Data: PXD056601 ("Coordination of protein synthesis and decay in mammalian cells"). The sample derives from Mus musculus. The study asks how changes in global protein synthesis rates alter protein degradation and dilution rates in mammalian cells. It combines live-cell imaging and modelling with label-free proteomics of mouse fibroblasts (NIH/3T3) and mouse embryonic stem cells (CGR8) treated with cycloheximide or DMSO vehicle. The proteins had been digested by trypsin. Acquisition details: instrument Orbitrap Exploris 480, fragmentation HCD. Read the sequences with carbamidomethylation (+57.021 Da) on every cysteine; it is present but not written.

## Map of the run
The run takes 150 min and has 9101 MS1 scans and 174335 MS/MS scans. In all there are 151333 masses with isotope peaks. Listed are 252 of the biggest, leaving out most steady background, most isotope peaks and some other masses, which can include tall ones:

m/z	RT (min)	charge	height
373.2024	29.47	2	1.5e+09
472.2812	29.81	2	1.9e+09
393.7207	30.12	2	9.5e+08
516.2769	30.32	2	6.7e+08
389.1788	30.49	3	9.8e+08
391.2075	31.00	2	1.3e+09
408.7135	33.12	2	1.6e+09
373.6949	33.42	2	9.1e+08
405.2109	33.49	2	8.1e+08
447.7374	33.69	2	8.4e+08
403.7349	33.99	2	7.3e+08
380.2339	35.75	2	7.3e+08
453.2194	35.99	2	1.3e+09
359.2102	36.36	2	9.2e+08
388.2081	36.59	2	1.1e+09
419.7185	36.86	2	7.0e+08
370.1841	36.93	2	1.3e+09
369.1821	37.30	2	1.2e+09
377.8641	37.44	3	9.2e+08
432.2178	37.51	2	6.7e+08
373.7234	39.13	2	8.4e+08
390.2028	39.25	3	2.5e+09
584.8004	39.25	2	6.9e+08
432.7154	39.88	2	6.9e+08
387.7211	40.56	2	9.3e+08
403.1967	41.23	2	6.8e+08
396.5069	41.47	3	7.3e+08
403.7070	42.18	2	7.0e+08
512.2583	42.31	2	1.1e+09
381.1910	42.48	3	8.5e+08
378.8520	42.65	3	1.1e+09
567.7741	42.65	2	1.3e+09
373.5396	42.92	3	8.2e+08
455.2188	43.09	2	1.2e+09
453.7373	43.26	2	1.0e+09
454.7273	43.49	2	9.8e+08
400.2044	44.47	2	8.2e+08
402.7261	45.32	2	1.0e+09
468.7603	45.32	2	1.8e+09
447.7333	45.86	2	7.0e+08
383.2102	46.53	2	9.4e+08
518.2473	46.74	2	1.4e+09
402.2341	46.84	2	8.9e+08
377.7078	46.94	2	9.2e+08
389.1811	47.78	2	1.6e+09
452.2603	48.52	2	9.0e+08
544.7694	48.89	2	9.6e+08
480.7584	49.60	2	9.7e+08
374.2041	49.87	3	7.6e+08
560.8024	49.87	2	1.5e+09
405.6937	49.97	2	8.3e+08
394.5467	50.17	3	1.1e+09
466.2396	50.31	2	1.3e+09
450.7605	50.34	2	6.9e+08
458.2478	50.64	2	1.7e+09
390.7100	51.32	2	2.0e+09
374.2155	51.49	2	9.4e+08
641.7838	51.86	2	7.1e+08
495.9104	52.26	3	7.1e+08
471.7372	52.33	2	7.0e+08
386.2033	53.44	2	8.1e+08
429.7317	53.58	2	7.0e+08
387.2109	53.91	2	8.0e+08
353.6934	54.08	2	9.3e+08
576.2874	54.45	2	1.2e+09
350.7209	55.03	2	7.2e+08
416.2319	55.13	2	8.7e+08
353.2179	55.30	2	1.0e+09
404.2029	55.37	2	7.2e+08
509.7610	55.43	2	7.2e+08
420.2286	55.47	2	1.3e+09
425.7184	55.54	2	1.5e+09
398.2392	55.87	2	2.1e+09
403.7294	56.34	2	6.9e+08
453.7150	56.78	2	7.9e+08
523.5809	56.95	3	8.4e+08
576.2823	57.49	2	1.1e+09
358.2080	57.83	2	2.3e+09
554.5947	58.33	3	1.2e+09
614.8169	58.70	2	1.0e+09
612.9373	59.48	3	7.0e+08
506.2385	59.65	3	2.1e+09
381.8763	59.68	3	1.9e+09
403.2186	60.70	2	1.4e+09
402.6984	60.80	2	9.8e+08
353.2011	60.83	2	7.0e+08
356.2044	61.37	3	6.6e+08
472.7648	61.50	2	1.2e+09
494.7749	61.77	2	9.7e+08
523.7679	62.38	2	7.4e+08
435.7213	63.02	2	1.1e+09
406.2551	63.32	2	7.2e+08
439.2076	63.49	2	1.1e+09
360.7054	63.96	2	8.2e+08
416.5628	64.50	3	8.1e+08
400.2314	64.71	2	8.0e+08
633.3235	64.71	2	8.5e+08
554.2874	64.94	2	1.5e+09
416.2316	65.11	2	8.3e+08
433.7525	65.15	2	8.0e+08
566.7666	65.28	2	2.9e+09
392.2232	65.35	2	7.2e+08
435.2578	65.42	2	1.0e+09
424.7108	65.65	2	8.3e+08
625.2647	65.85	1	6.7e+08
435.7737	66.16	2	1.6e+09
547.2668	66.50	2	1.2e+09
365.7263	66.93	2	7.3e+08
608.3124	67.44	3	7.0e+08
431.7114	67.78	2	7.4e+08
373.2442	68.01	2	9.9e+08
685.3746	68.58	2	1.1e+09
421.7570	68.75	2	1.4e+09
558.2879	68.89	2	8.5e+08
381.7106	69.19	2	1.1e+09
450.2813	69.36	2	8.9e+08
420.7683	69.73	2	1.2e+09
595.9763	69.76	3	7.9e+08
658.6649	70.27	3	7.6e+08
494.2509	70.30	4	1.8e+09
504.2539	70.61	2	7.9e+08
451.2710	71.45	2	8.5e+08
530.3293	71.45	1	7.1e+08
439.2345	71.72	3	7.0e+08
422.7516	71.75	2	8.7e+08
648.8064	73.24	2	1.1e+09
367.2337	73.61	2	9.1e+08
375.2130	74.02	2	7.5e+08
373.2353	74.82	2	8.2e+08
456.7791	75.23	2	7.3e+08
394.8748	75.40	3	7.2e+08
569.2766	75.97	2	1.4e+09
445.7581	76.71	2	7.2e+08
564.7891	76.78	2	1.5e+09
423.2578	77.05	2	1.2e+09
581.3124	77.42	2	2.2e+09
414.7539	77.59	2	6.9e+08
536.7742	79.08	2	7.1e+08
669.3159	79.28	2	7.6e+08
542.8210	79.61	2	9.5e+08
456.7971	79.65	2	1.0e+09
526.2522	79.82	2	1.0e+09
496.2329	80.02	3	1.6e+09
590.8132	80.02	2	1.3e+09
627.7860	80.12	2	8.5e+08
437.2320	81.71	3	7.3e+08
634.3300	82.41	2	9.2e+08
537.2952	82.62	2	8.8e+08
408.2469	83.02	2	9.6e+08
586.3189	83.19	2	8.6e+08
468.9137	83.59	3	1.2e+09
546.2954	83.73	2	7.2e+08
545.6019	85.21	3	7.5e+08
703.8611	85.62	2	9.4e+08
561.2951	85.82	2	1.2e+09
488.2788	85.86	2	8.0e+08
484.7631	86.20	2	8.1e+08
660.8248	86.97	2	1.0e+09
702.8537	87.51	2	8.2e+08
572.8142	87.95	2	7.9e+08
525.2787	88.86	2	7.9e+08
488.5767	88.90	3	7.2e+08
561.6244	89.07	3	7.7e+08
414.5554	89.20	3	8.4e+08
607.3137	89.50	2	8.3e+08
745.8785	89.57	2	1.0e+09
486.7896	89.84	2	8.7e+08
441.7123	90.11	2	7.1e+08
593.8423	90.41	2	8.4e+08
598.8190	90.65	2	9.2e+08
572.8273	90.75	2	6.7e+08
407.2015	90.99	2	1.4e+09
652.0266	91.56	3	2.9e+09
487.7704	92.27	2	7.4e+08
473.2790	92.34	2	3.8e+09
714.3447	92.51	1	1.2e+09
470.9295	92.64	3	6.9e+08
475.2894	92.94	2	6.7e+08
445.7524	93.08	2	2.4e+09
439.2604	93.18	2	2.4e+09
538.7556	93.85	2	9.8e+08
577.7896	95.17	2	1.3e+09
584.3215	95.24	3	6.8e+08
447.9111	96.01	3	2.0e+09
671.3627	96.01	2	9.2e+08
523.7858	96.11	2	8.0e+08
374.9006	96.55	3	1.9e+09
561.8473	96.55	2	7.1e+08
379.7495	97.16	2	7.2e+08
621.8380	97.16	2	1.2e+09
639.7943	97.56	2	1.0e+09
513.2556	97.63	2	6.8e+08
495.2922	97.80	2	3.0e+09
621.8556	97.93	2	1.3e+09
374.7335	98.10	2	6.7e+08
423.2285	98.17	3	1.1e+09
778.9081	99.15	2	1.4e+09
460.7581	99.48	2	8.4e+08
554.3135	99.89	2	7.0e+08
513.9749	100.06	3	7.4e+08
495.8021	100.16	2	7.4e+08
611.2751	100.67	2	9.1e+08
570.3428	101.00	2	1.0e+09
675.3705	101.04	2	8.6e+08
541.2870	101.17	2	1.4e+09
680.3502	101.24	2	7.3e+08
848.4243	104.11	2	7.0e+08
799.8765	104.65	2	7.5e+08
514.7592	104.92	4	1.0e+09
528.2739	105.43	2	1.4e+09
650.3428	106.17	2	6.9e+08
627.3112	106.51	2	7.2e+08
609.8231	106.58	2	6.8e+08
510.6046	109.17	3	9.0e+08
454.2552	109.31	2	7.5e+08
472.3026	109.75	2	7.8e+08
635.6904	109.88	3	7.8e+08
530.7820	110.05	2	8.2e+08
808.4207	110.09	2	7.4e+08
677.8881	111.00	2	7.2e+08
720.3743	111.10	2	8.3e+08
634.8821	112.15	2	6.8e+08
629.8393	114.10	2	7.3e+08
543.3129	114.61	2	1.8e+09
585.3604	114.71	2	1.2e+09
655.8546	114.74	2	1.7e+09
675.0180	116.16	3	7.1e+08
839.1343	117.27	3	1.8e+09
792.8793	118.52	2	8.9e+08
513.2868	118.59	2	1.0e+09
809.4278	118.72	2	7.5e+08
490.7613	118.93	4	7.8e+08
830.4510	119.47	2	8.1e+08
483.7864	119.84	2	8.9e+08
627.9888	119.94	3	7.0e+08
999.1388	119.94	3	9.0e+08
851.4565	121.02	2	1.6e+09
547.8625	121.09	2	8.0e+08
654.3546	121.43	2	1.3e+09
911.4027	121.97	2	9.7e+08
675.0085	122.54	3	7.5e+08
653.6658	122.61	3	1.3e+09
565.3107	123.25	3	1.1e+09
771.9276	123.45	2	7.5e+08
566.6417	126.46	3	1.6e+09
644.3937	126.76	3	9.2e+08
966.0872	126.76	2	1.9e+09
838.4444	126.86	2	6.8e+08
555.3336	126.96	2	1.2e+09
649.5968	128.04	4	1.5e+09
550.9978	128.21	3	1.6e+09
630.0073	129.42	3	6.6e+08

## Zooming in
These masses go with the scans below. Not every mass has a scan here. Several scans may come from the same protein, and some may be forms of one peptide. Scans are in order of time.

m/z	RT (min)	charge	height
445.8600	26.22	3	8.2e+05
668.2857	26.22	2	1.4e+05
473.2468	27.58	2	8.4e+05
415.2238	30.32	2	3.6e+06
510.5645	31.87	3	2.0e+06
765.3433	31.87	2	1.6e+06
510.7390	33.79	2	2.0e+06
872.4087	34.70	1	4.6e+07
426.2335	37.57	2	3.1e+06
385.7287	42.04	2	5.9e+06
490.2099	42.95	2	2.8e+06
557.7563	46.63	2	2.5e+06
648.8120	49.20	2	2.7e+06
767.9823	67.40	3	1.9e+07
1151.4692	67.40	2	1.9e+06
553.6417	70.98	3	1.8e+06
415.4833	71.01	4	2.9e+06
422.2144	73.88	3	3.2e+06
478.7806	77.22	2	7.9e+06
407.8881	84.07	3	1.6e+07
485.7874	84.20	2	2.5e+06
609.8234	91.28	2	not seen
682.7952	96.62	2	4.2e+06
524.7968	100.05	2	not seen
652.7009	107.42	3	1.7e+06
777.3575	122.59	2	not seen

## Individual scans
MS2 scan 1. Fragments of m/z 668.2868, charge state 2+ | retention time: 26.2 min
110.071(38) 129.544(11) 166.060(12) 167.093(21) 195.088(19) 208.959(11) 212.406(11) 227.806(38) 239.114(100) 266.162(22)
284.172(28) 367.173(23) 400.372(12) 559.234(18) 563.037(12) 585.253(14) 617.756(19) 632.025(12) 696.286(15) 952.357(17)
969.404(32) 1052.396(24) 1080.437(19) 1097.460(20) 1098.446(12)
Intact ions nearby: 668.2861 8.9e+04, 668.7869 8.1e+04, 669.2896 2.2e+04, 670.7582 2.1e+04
Proposed peptides:
- THQCLHCDHK (very high)
Source protein: Zinc finger X-chromosomal protein (Zfx, P17012)
Fragment ions:
239.114 → b2+
110.071 → Imm-H
969.404 → y7+
284.172 → y2+
1052.396 → b8+
367.173 → b3+
266.162 → y2-H2O+
1097.460 → y8+
617.756 → y9++
1080.437 → y8-NH3+
559.234 → y4+
696.286 → y5+

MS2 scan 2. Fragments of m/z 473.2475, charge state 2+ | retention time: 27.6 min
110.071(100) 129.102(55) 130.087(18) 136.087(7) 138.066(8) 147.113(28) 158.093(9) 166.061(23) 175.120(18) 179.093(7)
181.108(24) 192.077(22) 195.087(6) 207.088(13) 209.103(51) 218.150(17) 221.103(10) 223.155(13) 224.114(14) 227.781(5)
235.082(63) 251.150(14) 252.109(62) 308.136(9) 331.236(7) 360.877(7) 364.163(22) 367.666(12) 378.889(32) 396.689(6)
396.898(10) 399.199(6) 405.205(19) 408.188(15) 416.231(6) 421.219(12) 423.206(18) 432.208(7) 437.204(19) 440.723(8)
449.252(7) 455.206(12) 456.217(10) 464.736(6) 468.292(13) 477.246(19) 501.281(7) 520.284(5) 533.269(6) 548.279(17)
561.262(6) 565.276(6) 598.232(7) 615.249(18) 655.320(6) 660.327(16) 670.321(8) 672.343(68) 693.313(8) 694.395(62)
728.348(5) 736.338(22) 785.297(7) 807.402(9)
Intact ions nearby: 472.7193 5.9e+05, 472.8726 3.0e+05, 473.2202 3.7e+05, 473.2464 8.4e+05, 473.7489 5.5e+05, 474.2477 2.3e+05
Proposed peptides:
- NHPEHLAK (very high)
Source protein: Zinc finger X-chromosomal protein (Zfx, P17012)
Fragment ions:
110.071 → Imm-H
235.082 → b2-NH3+
252.109 → b2+
694.395 → y6+
129.102 → y1-H2O+
147.113 → y1+
364.163 → internal-HPE
477.246 → internal-PEHL
130.087 → y1-NH3+
218.150 → y2+
224.114 → a2+
468.292 → y4+
308.136 → b5++
331.236 → y3+
598.232 → b5-NH3+
416.231 → y7++
464.736 → precursor-NH3++
728.348 → b6+

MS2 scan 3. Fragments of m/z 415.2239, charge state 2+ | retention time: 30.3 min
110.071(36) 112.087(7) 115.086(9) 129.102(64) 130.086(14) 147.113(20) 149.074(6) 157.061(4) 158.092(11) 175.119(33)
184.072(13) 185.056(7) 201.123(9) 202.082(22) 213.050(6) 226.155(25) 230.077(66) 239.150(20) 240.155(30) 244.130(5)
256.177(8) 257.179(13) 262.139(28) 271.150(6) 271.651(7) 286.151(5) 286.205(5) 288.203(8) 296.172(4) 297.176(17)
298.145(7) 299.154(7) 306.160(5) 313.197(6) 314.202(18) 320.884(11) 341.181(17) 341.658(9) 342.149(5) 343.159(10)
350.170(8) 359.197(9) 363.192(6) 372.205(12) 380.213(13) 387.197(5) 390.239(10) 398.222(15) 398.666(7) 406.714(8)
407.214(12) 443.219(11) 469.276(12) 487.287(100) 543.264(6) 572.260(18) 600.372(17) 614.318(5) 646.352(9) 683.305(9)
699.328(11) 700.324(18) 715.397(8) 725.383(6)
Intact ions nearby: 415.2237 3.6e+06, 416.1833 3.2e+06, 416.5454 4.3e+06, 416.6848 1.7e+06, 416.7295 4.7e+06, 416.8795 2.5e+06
Proposed peptides:
- NDIPKDK (very high)
Source protein: Lactoylglutathione lyase (Glo1, Q9CPU0)
Fragment ions:
487.287 → y4+
230.077 → b2+
129.102 → y1-H2O+
262.139 → y2+
202.082 → a2+
147.113 → y1+
600.372 → y5+
341.181 → internal-PKD
130.086 → y1-NH3+
469.276 → y4-H2O+
343.159 → b3+
715.397 → y6+
406.714 → precursor-NH3++
213.050 → b2-NH3+
244.130 → y2-H2O+

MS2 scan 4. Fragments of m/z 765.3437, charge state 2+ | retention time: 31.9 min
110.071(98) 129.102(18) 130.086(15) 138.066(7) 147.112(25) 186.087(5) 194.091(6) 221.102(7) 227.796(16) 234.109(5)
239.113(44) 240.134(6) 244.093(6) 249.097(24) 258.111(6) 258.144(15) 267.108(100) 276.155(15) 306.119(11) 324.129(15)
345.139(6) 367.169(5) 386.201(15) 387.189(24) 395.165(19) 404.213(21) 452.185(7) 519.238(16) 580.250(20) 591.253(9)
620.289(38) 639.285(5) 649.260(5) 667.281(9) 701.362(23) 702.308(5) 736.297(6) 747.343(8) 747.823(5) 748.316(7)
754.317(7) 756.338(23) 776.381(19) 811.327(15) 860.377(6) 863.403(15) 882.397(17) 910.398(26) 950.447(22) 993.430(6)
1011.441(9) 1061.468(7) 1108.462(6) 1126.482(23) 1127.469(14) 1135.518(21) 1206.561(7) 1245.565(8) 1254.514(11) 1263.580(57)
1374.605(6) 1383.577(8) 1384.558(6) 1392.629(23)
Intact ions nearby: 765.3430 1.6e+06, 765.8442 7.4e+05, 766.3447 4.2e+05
Proposed peptides:
- HEGAGQSSGVTDQEK (very high)
Source protein: CCR4-NOT transcription complex subunit 10 (Cnot10, Q8BH15)
Fragment ions:
267.108 → b2+
110.071 → Imm-H
1263.580 → y13+
239.113 → a2+
620.289 → y5+
910.398 → b10+
147.112 → y1+
249.097 → b2-H2O+
387.189 → y3-NH3+
756.338 → precursor-H2O++
1126.482 → b12+
1392.629 → y14+
950.447 → y9+
1135.518 → y11+
404.213 → y3+
580.250 → b6+
395.165 → b4+
776.381 → y7+
129.102 → y1-H2O+
519.238 → y4+
258.144 → y2-H2O+
386.201 → y3-H2O+
863.403 → y8+
130.086 → y1-NH3+
811.327 → b9+
324.129 → b3+
276.155 → y2+
306.119 → b3-H2O+
1254.514 → b13+
1011.441 → b11+
667.281 → b7+
1245.565 → y13-H2O+
1383.577 → b14+
754.317 → b8+
1206.561 → y12+
452.185 → b5+
1061.468 → y10-NH3+
345.139 → internal-TDQ
1374.605 → y14-H2O+
993.430 → b11-H2O+
1108.462 → b12-H2O+
244.093 → internal-DQ
736.297 → b8-H2O+
649.260 → b7-H2O+
639.285 → a7+
367.169 → a4+
186.087 → internal-GQ

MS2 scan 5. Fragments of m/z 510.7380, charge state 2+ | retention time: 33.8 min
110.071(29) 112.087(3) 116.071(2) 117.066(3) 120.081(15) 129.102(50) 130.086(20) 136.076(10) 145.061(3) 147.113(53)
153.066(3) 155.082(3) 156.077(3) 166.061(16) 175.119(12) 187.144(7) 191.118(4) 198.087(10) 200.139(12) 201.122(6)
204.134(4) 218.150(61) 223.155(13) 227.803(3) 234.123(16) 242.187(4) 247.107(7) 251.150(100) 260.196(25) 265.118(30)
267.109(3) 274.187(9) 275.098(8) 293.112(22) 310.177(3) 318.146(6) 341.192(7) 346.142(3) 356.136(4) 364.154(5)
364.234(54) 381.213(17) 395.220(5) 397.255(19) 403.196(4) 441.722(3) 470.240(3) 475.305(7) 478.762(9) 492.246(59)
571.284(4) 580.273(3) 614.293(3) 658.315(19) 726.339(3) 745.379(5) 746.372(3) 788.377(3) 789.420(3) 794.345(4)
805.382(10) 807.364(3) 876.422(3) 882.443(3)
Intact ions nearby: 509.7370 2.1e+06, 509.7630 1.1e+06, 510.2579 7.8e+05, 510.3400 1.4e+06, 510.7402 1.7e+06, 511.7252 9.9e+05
Proposed peptides:
- GSAFSTEHGK (very high)
Source protein: UV radiation resistance-associated protein (Uvrag, Q8K245)
Fragment ions:
147.113 → y1+
129.102 → y1-H2O+
110.071 → Imm-H
130.086 → y1-NH3+
658.315 → y6+
120.081 → Imm-F
805.382 → y7+
198.087 → b3-H2O+
341.192 → y3+
571.284 → y5+
204.134 → y2+
403.196 → y7++
876.422 → y8+
470.240 → y4+
117.066 → a2+
145.061 → b2+

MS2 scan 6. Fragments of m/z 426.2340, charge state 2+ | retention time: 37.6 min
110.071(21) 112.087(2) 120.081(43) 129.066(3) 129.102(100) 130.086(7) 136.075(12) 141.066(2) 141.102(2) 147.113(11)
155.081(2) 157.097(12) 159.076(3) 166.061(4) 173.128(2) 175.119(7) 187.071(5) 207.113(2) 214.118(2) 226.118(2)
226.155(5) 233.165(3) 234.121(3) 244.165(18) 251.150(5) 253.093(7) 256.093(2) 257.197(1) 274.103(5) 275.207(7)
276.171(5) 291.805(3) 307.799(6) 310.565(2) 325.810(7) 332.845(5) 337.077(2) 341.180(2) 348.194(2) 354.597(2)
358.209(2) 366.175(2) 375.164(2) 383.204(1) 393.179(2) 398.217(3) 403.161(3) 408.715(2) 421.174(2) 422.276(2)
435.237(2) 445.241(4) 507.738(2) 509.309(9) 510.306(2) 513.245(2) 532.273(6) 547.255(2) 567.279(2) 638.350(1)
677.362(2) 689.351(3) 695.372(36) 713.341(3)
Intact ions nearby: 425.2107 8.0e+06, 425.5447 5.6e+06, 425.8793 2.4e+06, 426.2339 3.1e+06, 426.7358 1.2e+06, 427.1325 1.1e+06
Proposed peptides:
- GVGESFKK (very high)
Source protein: Hypoxia up-regulated protein 1 (Hyou1, Q9JKR6)
Fragment ions:
129.102 → a2+
120.081 → Imm-F
695.372 → y6+
157.097 → b2+
147.113 → y1+
509.309 → y4+
130.086 → y1-NH3+
275.207 → y2+
276.171 → internal-FK
274.103 → internal-GES
187.071 → internal-GE
159.076 → internal-GE-CO
256.093 → internal-GES-H2O
677.362 → y6-H2O+
422.276 → y3+
214.118 → b3+
421.174 → internal-GESF
638.350 → y5+
257.197 → y2-H2O+
Looks chimeric with: FIHDQTSSNPK [z=3] - y2+ 244.165, y3+ 358.209, b3+ 398.217, y4+ 445.241, b4+ 513.245, y5+ 532.273

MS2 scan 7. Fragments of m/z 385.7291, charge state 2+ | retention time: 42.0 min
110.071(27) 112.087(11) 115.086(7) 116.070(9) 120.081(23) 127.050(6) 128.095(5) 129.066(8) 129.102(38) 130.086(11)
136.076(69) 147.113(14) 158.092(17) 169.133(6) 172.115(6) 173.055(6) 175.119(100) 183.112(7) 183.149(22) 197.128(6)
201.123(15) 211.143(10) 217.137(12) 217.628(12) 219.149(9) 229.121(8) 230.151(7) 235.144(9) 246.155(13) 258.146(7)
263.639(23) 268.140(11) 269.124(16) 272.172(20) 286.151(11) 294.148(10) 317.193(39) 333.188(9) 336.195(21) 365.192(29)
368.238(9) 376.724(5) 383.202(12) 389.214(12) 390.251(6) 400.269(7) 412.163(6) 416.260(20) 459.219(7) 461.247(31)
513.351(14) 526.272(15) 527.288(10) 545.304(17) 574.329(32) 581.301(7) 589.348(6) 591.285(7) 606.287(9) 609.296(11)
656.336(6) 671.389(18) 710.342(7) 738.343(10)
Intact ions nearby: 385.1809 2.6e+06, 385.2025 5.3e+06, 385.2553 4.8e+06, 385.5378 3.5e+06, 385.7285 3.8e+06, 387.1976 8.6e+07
Proposed peptides:
- VPLQSAR (very high)
Source protein: Prolyl 3-hydroxylase 1 (P3h1, Q3V1T4)
Fragment ions:
175.119 → y1+
574.329 → y5+
461.247 → y4+
336.195 → y6++
671.389 → y6+
158.092 → y1-NH3+
246.155 → y2+
112.087 → Imm-R-NH3
333.188 → y3+
197.128 → b2+
169.133 → a2+
376.724 → precursor-H2O++
Looks chimeric with: ERPPEEVAAR [z=3] - b2+ 286.151, y3+ 317.193, b3+ 383.202, y4+ 416.260, y5+ 545.304, b5+ 609.296, b6+ 738.343

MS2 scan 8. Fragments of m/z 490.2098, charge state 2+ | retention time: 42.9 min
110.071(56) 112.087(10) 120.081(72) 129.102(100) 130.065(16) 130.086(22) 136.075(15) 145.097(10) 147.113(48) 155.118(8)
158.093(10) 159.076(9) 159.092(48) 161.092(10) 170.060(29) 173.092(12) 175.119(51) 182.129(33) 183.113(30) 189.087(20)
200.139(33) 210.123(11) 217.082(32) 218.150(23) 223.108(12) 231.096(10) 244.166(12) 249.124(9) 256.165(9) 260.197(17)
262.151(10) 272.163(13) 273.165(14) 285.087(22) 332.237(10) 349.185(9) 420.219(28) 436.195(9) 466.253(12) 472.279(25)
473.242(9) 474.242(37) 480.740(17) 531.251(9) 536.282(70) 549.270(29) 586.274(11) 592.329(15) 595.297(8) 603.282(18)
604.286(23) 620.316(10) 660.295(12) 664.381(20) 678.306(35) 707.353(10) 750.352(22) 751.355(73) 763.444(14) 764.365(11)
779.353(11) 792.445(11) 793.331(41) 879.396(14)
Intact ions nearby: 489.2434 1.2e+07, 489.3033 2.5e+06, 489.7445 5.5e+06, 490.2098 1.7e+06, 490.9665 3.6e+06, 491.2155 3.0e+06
Proposed peptides:
- WDEEASSR (very high)
Source protein: 1-phosphatidylinositol 4,5-bisphosphate phosphodiesterase beta-3 (Plcb3, P51432)
Fragment ions:
175.119 → y1+
159.092 → Imm-W
793.331 → y7+
678.306 → y6+
549.270 → y5+
420.219 → y4+
660.295 → y6-H2O+
158.093 → y1-NH3+
262.151 → y2+
112.087 → Imm-R-NH3
349.185 → y3+
531.251 → y5-H2O+

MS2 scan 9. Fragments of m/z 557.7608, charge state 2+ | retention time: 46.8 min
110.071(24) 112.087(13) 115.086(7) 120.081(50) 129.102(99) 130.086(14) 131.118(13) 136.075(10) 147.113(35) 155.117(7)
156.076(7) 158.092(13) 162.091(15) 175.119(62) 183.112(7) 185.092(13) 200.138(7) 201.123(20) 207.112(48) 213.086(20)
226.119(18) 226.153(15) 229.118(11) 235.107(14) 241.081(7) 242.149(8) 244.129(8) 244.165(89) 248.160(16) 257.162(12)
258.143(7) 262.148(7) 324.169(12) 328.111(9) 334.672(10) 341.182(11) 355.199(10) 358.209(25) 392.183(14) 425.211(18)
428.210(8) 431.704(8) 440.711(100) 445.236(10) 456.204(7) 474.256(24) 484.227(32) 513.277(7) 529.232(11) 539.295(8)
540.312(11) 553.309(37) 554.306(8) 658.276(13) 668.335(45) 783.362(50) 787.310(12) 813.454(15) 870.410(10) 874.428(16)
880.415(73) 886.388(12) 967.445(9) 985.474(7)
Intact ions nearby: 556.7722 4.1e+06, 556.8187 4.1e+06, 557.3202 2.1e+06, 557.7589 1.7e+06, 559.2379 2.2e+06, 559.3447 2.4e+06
Proposed peptides:
- FSPDDKYSR (very high)
Source protein: H/ACA ribonucleoprotein complex subunit 3 (Nop10, Q9CQS2)
Fragment ions:
440.711 → y7++
880.415 → y7+
175.119 → y1+
783.362 → y6+
120.081 → Imm-F
207.112 → a2+
668.335 → y5+
553.309 → y4+
484.227 → y8++
213.086 → internal-PD
425.211 → y3+
392.183 → y6++
235.107 → b2+
158.092 → y1-NH3+
112.087 → Imm-R-NH3
185.092 → internal-SP
334.672 → y5++
136.075 → Imm-Y
328.111 → internal-PDD
967.445 → y8+
431.704 → y7-H2O++
244.129 → internal-DK
262.148 → y2+

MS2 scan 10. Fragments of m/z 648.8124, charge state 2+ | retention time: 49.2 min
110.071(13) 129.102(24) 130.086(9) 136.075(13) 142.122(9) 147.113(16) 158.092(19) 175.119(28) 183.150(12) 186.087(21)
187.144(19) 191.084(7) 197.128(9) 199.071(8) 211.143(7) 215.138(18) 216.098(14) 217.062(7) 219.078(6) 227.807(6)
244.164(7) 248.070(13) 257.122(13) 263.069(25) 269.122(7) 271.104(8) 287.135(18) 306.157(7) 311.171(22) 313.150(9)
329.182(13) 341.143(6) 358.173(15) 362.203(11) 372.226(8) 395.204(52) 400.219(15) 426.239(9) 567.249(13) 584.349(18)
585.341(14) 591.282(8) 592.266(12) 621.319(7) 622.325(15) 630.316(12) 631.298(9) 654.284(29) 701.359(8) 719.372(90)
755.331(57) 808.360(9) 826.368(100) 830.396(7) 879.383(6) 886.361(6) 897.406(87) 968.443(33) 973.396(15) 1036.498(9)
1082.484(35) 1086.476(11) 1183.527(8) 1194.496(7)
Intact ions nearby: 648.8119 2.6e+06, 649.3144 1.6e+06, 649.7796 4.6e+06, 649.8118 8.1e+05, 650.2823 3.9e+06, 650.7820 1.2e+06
Proposed peptides:
- LTNAAATSGDGYR (very high)
Source protein: Prolyl 3-hydroxylase 1 (P3h1, Q3V1T4)
Fragment ions:
826.368 → y8+
897.406 → y9+
755.331 → y7+
395.204 → y3+
1082.484 → y11+
968.443 → y10+
654.284 → y6+
175.119 → y1+
311.171 → b3-H2O+
186.087 → internal-NA
187.144 → a2+
158.092 → y1-NH3+
287.135 → internal-TNA
215.138 → b2+
400.219 → b4+
358.173 → internal-TNAA
216.098 → internal-TN
329.182 → b3+
257.122 → internal-NAA
136.075 → Imm-Y
567.249 → y5+
592.266 → y12++
197.128 → b2-H2O+
808.360 → y8-H2O+
1183.527 → y12+
372.226 → a4+
269.122 → internal-TNA-H2O

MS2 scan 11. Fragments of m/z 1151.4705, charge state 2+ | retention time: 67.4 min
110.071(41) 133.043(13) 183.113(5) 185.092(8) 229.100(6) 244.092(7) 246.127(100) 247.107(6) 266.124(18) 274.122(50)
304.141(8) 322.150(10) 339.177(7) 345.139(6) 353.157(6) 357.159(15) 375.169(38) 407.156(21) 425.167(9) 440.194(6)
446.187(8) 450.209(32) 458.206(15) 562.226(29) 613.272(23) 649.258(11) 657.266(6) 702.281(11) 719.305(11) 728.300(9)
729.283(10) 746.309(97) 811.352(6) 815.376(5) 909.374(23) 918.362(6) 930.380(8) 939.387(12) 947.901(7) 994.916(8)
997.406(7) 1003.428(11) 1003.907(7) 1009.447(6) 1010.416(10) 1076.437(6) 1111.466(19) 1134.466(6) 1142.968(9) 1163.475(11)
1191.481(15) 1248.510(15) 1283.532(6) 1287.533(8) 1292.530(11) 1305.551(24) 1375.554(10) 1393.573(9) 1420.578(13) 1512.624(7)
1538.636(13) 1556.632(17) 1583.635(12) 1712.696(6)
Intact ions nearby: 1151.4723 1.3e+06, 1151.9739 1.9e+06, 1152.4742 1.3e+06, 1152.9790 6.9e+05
Proposed peptides:
- CLTTNEYDGHTTYPSHQYD (very high)
Source protein: Flavin reductase (NADPH) (Blvrb, Q923D2)
Fragment ions:
246.127 → a2+
746.309 → y6+
274.122 → b2+
110.071 → Imm-H
375.169 → b3+
450.209 → internal-PSHQ
562.226 → y4+
1305.551 → y11+
613.272 → internal-PSHQY
909.374 → y7+
407.156 → y3-H2O+
1111.466 → y9+
266.124 → internal-HQ
1556.632 → b13+
357.159 → b3-H2O+
1248.510 → y10+
458.206 → b4-H2O+
1191.481 → b10+
133.043 → a1+
1420.578 → y12+
1538.636 → b13-H2O+
1583.635 → y13+
939.387 → b16++
702.281 → b6-NH3+
719.305 → b6+
649.258 → y5+
1292.530 → b11+
1163.475 → a10+
1003.428 → b17++
1010.416 → y8+
729.283 → y6-NH3+
322.150 → internal-PSH
1375.554 → b12-H2O+
728.300 → y6-H2O+
1142.968 → precursor-NH3++
425.167 → y3+
1393.573 → b12+
185.092 → internal-PS
1287.533 → y11-H2O+
304.141 → internal-PSH-H2O
446.187 → internal-TTNE
994.916 → b17-NH3++
930.380 → b16-H2O++
997.406 → b8+
244.092 → internal-NE
1712.696 → y14+
353.157 → internal-SHQ
1076.437 → b18-NH3++
345.139 → internal-TNE

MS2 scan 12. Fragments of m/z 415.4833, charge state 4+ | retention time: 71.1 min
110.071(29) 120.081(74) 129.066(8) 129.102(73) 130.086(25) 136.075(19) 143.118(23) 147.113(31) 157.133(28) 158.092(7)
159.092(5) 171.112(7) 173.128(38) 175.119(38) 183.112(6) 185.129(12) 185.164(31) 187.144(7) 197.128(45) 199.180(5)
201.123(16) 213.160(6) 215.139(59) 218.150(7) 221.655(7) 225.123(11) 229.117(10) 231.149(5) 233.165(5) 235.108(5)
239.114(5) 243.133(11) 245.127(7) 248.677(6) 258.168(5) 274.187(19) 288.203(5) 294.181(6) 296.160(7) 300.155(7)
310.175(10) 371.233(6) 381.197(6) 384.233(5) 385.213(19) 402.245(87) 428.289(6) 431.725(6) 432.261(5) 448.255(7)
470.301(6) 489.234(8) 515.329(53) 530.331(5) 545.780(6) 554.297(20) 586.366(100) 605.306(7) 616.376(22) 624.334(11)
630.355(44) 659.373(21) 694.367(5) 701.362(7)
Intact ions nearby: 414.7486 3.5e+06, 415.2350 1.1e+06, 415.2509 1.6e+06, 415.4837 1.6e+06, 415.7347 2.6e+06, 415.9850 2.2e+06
Proposed peptides:
- LKEVVLDTHTTQFK (very high)
Source protein: 1-phosphatidylinositol 4,5-bisphosphate phosphodiesterase beta-3 (Plcb3, P51432)
Fragment ions:
120.081 → Imm-F
129.102 → y1-H2O+
147.113 → y1+
110.071 → Imm-H
130.086 → y1-NH3+
624.334 → y5+
489.234 → y8++
371.233 → b3+
294.181 → y2+
431.725 → y7++
470.301 → b4+
545.780 → y9++
381.197 → y6++

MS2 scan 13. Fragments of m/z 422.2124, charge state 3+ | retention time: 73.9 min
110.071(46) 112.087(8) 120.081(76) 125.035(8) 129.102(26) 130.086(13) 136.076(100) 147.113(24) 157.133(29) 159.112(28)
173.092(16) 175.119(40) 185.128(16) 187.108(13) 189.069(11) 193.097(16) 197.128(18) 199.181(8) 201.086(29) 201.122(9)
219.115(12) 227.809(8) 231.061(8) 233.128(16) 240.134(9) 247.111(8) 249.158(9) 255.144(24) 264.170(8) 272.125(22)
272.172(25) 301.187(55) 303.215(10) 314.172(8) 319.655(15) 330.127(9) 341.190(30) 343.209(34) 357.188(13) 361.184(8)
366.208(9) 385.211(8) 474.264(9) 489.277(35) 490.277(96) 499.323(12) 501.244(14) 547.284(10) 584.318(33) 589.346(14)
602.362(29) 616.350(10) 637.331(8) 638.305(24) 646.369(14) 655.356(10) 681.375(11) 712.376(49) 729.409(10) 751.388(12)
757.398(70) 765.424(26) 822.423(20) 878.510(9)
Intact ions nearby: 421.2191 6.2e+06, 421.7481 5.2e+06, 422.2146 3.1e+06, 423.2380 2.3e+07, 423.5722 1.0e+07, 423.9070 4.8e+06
Proposed peptides:
- LDDVAIHYYR (high)
Source protein: FERM domain-containing protein 6 (Frmd6, Q8C0V9)
Fragment ions:
136.076 → Imm-Y
110.071 → Imm-H
175.119 → y1+
638.305 → y4+
822.423 → y6+
319.655 → y4++
501.244 → y3+
751.388 → y5+
201.122 → a2+
112.087 → Imm-R-NH3
Looks chimeric with: LAEALYIADRK [z=3] - y1+ 147.113, b2+ 185.128, y2+ 303.215, b3+ 314.172, b4+ 385.211, y4+ 489.277, y5+ 602.362, y6+ 765.424, y7+ 878.510

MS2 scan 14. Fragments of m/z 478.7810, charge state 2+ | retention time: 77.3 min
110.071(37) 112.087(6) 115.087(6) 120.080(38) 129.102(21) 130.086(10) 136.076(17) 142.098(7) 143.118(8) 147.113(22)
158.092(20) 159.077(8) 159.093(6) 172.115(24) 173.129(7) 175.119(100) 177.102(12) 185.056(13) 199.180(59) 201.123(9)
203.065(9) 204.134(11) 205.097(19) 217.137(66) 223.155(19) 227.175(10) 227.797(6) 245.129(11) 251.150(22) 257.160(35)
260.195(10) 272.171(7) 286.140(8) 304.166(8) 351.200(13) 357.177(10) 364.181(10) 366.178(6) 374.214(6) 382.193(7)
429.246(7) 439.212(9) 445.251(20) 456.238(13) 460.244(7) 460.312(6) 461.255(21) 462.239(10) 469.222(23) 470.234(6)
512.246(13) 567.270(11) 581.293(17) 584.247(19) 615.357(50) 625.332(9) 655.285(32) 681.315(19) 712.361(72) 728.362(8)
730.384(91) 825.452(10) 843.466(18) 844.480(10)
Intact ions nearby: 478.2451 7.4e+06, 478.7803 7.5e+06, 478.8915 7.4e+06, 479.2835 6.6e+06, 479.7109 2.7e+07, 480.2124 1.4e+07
Proposed peptides:
- LLDGLAQAR (very high)
Source protein: 1-phosphatidylinositol 4,5-bisphosphate phosphodiesterase beta-3 (Plcb3, P51432)
Fragment ions:
175.119 → y1+
730.384 → y7+
199.180 → a2+
615.357 → y6+
445.251 → y4+
158.092 → y1-NH3+
843.466 → y8+
357.177 → internal-DGLA
227.175 → b2+
825.452 → y8-H2O+
286.140 → internal-LDG
112.087 → Imm-R-NH3
374.214 → y3+
Looks chimeric with: HIMGQNVADYMR [z=3] - b2+ 251.150, b3+ 382.193, b4+ 439.212, y3+ 469.222, b5+ 567.270, y4+ 584.247, y5+ 655.285, b6+ 681.315

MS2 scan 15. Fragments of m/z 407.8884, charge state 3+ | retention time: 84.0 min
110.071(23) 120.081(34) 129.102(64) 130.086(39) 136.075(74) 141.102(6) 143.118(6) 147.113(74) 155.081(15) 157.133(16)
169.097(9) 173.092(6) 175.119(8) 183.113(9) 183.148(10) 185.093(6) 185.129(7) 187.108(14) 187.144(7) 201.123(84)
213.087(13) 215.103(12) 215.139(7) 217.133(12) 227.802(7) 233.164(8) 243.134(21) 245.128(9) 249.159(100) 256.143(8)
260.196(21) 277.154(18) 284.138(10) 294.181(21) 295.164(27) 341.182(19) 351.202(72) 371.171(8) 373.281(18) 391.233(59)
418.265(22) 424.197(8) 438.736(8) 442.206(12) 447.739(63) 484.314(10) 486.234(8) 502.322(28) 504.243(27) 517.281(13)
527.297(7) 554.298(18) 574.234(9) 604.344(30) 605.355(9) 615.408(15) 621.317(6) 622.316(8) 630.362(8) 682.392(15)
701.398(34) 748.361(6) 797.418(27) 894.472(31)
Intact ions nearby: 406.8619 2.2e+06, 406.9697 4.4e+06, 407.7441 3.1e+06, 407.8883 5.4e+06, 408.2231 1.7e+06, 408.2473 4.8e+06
Proposed peptides:
- VDLPDKYPFK (very high)
Source protein: Ubiquitin-conjugating enzyme E2 H (Ube2h, P62257)
Fragment ions:
136.075 → Imm-Y
147.113 → y1+
129.102 → y1-H2O+
447.739 → y7++
391.233 → y3+
130.086 → y1-NH3+
120.081 → Imm-F
894.472 → y7+
797.418 → y6+
504.243 → internal-PDKY
294.181 → y2+
341.182 → internal-PDK
554.298 → y4+
277.154 → y2-NH3+
682.392 → y5+
187.108 → a2+
215.103 → b2+
438.736 → y7-H2O++
748.361 → internal-PDKYPF

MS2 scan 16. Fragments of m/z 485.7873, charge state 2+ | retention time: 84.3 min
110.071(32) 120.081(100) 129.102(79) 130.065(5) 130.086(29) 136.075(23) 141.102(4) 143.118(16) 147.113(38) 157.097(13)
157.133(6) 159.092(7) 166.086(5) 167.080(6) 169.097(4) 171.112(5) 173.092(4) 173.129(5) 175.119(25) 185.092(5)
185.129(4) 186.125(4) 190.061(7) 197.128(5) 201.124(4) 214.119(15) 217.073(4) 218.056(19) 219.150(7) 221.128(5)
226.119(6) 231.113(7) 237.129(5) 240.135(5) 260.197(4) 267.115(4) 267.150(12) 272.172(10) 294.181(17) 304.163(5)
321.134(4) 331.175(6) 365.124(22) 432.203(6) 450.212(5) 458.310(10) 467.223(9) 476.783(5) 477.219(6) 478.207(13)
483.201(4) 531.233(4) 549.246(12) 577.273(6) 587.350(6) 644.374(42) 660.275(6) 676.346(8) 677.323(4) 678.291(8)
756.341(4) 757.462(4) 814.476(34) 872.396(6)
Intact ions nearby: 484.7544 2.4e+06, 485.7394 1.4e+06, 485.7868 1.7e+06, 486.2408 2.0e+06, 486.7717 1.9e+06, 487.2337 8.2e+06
Proposed peptides:
- GVGLGEALVR (very high)
Source protein: RNA-binding protein 12B-B (Rbm12b2, Q66JV4) (or a close relative)
Fragment ions:
129.102 → a2+
644.374 → y6+
814.476 → y8+
175.119 → y1+
294.181 → y5++
214.119 → b3+
157.097 → b2+
458.310 → y4+
587.350 → y5+
476.783 → precursor-H2O++
757.462 → y7+
186.125 → a3+

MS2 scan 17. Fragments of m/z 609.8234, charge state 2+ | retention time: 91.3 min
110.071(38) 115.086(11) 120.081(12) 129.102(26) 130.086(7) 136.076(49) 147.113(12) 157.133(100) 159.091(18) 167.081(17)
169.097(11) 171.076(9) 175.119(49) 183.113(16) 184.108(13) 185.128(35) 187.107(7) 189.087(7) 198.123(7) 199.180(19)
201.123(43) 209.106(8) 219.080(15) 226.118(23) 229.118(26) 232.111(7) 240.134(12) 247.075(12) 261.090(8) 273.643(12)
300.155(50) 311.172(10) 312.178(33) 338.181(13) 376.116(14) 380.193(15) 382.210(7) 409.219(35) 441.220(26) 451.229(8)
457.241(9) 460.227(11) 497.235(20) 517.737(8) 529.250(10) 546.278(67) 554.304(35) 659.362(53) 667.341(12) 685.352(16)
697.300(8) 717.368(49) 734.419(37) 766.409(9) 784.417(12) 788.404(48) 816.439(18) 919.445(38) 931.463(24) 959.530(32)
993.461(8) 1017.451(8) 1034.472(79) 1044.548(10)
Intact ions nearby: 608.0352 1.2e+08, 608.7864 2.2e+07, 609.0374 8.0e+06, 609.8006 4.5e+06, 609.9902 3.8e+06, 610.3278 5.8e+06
Proposed peptides:
- QPSFRAPM[Oxidation]LR (high)
Source protein: Epidermal growth factor receptor kinase substrate 8-like protein 3 (Eps8l3, Q91WL0)
Fragment ions:
300.155 → b5-NH3++
175.119 → y1+
931.463 → b8+
226.118 → b2+
120.081 → Imm-F
784.417 → b7+
460.227 → b4+
1044.548 → b9+
766.409 → b7-H2O+
198.123 → a2+

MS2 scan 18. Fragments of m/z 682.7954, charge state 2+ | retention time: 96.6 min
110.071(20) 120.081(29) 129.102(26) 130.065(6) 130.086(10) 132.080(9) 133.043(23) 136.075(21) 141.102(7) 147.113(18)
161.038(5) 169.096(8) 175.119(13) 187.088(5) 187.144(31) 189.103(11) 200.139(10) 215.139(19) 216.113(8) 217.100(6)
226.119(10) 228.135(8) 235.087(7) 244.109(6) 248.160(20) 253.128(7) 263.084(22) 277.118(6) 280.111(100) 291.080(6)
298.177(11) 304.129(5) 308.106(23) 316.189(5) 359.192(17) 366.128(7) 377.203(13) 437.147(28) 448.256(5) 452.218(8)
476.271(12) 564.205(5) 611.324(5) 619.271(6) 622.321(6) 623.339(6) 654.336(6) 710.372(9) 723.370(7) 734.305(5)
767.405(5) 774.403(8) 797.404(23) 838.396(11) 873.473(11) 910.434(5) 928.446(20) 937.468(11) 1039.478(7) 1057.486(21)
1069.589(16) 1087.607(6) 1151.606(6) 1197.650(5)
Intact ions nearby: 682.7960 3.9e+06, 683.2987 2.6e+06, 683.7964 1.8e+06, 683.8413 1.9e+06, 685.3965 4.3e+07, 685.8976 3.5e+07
Proposed peptides:
- CFEMSSFVETK (very high)
Source protein: 1-phosphatidylinositol 4,5-bisphosphate phosphodiesterase beta-3 (Plcb3, P51432)
Fragment ions:
280.111 → a2+
120.081 → Imm-F
437.147 → b3+
129.102 → y1-H2O+
308.106 → b2+
133.043 → a1+
797.404 → y7+
1057.486 → y9+
248.160 → y2+
928.446 → y8+
147.113 → y1+
359.192 → y3-H2O+
377.203 → y3+
476.271 → y4+
130.086 → y1-NH3+
710.372 → y6+
1039.478 → y9-H2O+
277.118 → internal-FE
623.339 → y5+
910.434 → y8-H2O+
Looks chimeric with: TLTIVDTGIGM[Oxidation]TK [z=2] - b2+ 215.139, b3+ 316.189, y4+ 452.218, y6+ 622.321, y7+ 723.370, y8+ 838.396, y9+ 937.468

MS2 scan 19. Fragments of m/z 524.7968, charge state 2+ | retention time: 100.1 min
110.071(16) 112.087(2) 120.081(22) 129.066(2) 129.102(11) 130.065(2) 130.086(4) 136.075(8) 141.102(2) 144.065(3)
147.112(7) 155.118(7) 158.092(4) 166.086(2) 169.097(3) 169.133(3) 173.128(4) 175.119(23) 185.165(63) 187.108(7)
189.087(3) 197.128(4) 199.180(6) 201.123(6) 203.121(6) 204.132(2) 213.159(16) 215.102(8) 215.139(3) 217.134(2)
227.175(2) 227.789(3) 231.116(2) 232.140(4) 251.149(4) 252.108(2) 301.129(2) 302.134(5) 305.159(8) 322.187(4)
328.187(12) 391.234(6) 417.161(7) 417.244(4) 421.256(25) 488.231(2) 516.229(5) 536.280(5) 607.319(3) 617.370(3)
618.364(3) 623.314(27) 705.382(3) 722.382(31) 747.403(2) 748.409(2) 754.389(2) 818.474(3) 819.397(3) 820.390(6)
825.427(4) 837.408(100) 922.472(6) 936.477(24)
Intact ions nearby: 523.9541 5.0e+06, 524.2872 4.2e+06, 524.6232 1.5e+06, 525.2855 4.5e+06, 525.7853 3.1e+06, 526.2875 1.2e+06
Proposed peptides:
- VMISNLPFK (high)
Source protein: RNA-binding protein 12B-B (Rbm12b2, Q66JV4)
Fragment ions:
120.081 → Imm-F
129.102 → y1-H2O+
147.112 → y1+
391.234 → y3+
203.121 → a2+
130.086 → y1-NH3+
618.364 → y5+
705.382 → y6+
818.474 → y7+
231.116 → b2+

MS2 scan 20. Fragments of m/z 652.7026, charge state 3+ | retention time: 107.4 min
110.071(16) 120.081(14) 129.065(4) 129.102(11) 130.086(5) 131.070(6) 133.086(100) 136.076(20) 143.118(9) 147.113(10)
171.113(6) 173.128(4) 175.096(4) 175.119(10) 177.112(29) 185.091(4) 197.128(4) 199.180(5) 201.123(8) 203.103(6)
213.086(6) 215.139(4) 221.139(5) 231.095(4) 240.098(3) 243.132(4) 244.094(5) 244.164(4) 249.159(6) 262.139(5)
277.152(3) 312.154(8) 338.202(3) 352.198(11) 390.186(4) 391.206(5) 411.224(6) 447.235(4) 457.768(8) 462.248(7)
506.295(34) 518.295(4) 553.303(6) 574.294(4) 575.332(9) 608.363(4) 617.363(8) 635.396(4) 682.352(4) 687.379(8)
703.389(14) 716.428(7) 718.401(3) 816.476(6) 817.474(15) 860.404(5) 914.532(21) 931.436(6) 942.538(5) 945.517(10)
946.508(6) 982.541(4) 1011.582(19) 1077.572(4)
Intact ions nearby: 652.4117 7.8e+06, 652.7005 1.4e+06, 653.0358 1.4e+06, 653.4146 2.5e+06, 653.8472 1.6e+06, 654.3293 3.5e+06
Proposed peptides:
- PGVHALQLEPPTVVETLR (very high)
Source protein: 1-phosphatidylinositol 4,5-bisphosphate phosphodiesterase beta-3 (Plcb3, P51432)
Fragment ions:
506.295 → y9++
914.532 → y8+
1011.582 → y9+
110.071 → Imm-H
817.474 → y7+
703.389 → b7+
352.198 → b7++
945.517 → b9+
175.119 → y1+
575.332 → b6+
457.768 → y8++
617.363 → y5+
716.428 → y6+
462.248 → b5+
816.476 → b8+
391.206 → b4+
518.295 → y4+

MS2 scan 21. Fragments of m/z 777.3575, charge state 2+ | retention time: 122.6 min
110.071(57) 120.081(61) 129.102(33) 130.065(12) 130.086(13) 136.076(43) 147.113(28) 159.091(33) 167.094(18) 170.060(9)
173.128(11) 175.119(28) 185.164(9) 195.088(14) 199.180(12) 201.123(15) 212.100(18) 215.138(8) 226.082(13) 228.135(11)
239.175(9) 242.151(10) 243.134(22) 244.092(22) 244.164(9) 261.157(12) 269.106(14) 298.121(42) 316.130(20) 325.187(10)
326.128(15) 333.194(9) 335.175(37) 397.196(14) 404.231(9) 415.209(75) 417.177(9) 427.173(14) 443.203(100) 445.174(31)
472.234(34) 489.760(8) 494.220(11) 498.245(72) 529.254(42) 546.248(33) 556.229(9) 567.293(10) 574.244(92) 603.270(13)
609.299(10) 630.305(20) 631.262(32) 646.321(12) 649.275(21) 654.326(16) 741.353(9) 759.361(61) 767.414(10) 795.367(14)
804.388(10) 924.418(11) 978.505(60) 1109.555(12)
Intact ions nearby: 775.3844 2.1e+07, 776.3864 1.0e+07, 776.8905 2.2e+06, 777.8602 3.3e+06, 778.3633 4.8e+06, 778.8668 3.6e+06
Proposed peptides: no confident match

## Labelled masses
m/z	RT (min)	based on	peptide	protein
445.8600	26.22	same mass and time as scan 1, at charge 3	THQCLHCDHK	Zfx
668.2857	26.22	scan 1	THQCLHCDHK	Zfx
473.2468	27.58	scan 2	NHPEHLAK	Zfx
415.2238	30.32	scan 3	NDIPKDK	Glo1
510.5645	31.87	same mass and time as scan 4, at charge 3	HEGAGQSSGVTDQEK	Cnot10
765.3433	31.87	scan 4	HEGAGQSSGVTDQEK	Cnot10
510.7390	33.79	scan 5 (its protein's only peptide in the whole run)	GSAFSTEHGK	Uvrag (rests on one peptide)
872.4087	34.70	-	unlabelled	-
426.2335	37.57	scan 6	GVGESFKK	Hyou1
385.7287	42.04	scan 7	VPLQSAR	P3h1
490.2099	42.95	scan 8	WDEEASSR	Plcb3
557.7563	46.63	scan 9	FSPDDKYSR	Nop10
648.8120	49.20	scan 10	LTNAAATSGDGYR	P3h1
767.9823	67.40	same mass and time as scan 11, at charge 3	CLTTNEYDGHTTYPSHQYD	Blvrb
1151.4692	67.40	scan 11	CLTTNEYDGHTTYPSHQYD	Blvrb
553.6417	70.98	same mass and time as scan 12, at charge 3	LKEVVLDTHTTQFK	Plcb3
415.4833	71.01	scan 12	LKEVVLDTHTTQFK	Plcb3
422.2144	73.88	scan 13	LDDVAIHYYR	Frmd6
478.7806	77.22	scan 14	LLDGLAQAR	Plcb3
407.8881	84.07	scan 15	VDLPDKYPFK	Ube2h
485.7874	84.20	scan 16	GVGLGEALVR	Rbm12b2 (or a close relative)
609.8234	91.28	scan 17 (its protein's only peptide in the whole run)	QPSFRAPM[Oxidation]LR	Eps8l3 (rests on one peptide)
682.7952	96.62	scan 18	CFEMSSFVETK	Plcb3
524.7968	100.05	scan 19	VMISNLPFK	Rbm12b2
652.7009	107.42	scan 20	PGVHALQLEPPTVVETLR	Plcb3
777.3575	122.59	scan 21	unlabelled	-

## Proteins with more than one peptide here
- Scans 1 and 2: 2 peptides of Zinc finger X-chromosomal protein (Zfx, P17012). These scans cover residues 440-447 and 626-635 of its 799 residues.
- Scans 7 and 10: 2 peptides of Prolyl 3-hydroxylase 1 (P3h1, Q3V1T4). These scans cover residues 492-504 and 533-539 of its 739 residues.
- Scans 8, 12, 14, 18 and 20: 5 peptides of 1-phosphatidylinositol 4,5-bisphosphate phosphodiesterase beta-3 (Plcb3, P51432). These scans cover residues 6-23, 31-38, 615-625, 993-1001 and 1068-1081 of its 1234 residues.
- Scans 16 and 19: 2 peptides of RNA-binding protein 12B-B (Rbm12b2, Q66JV4). These scans cover residues 439-448 and 760-768 of its 834 residues. 1 of the peptides could also come from a close relative.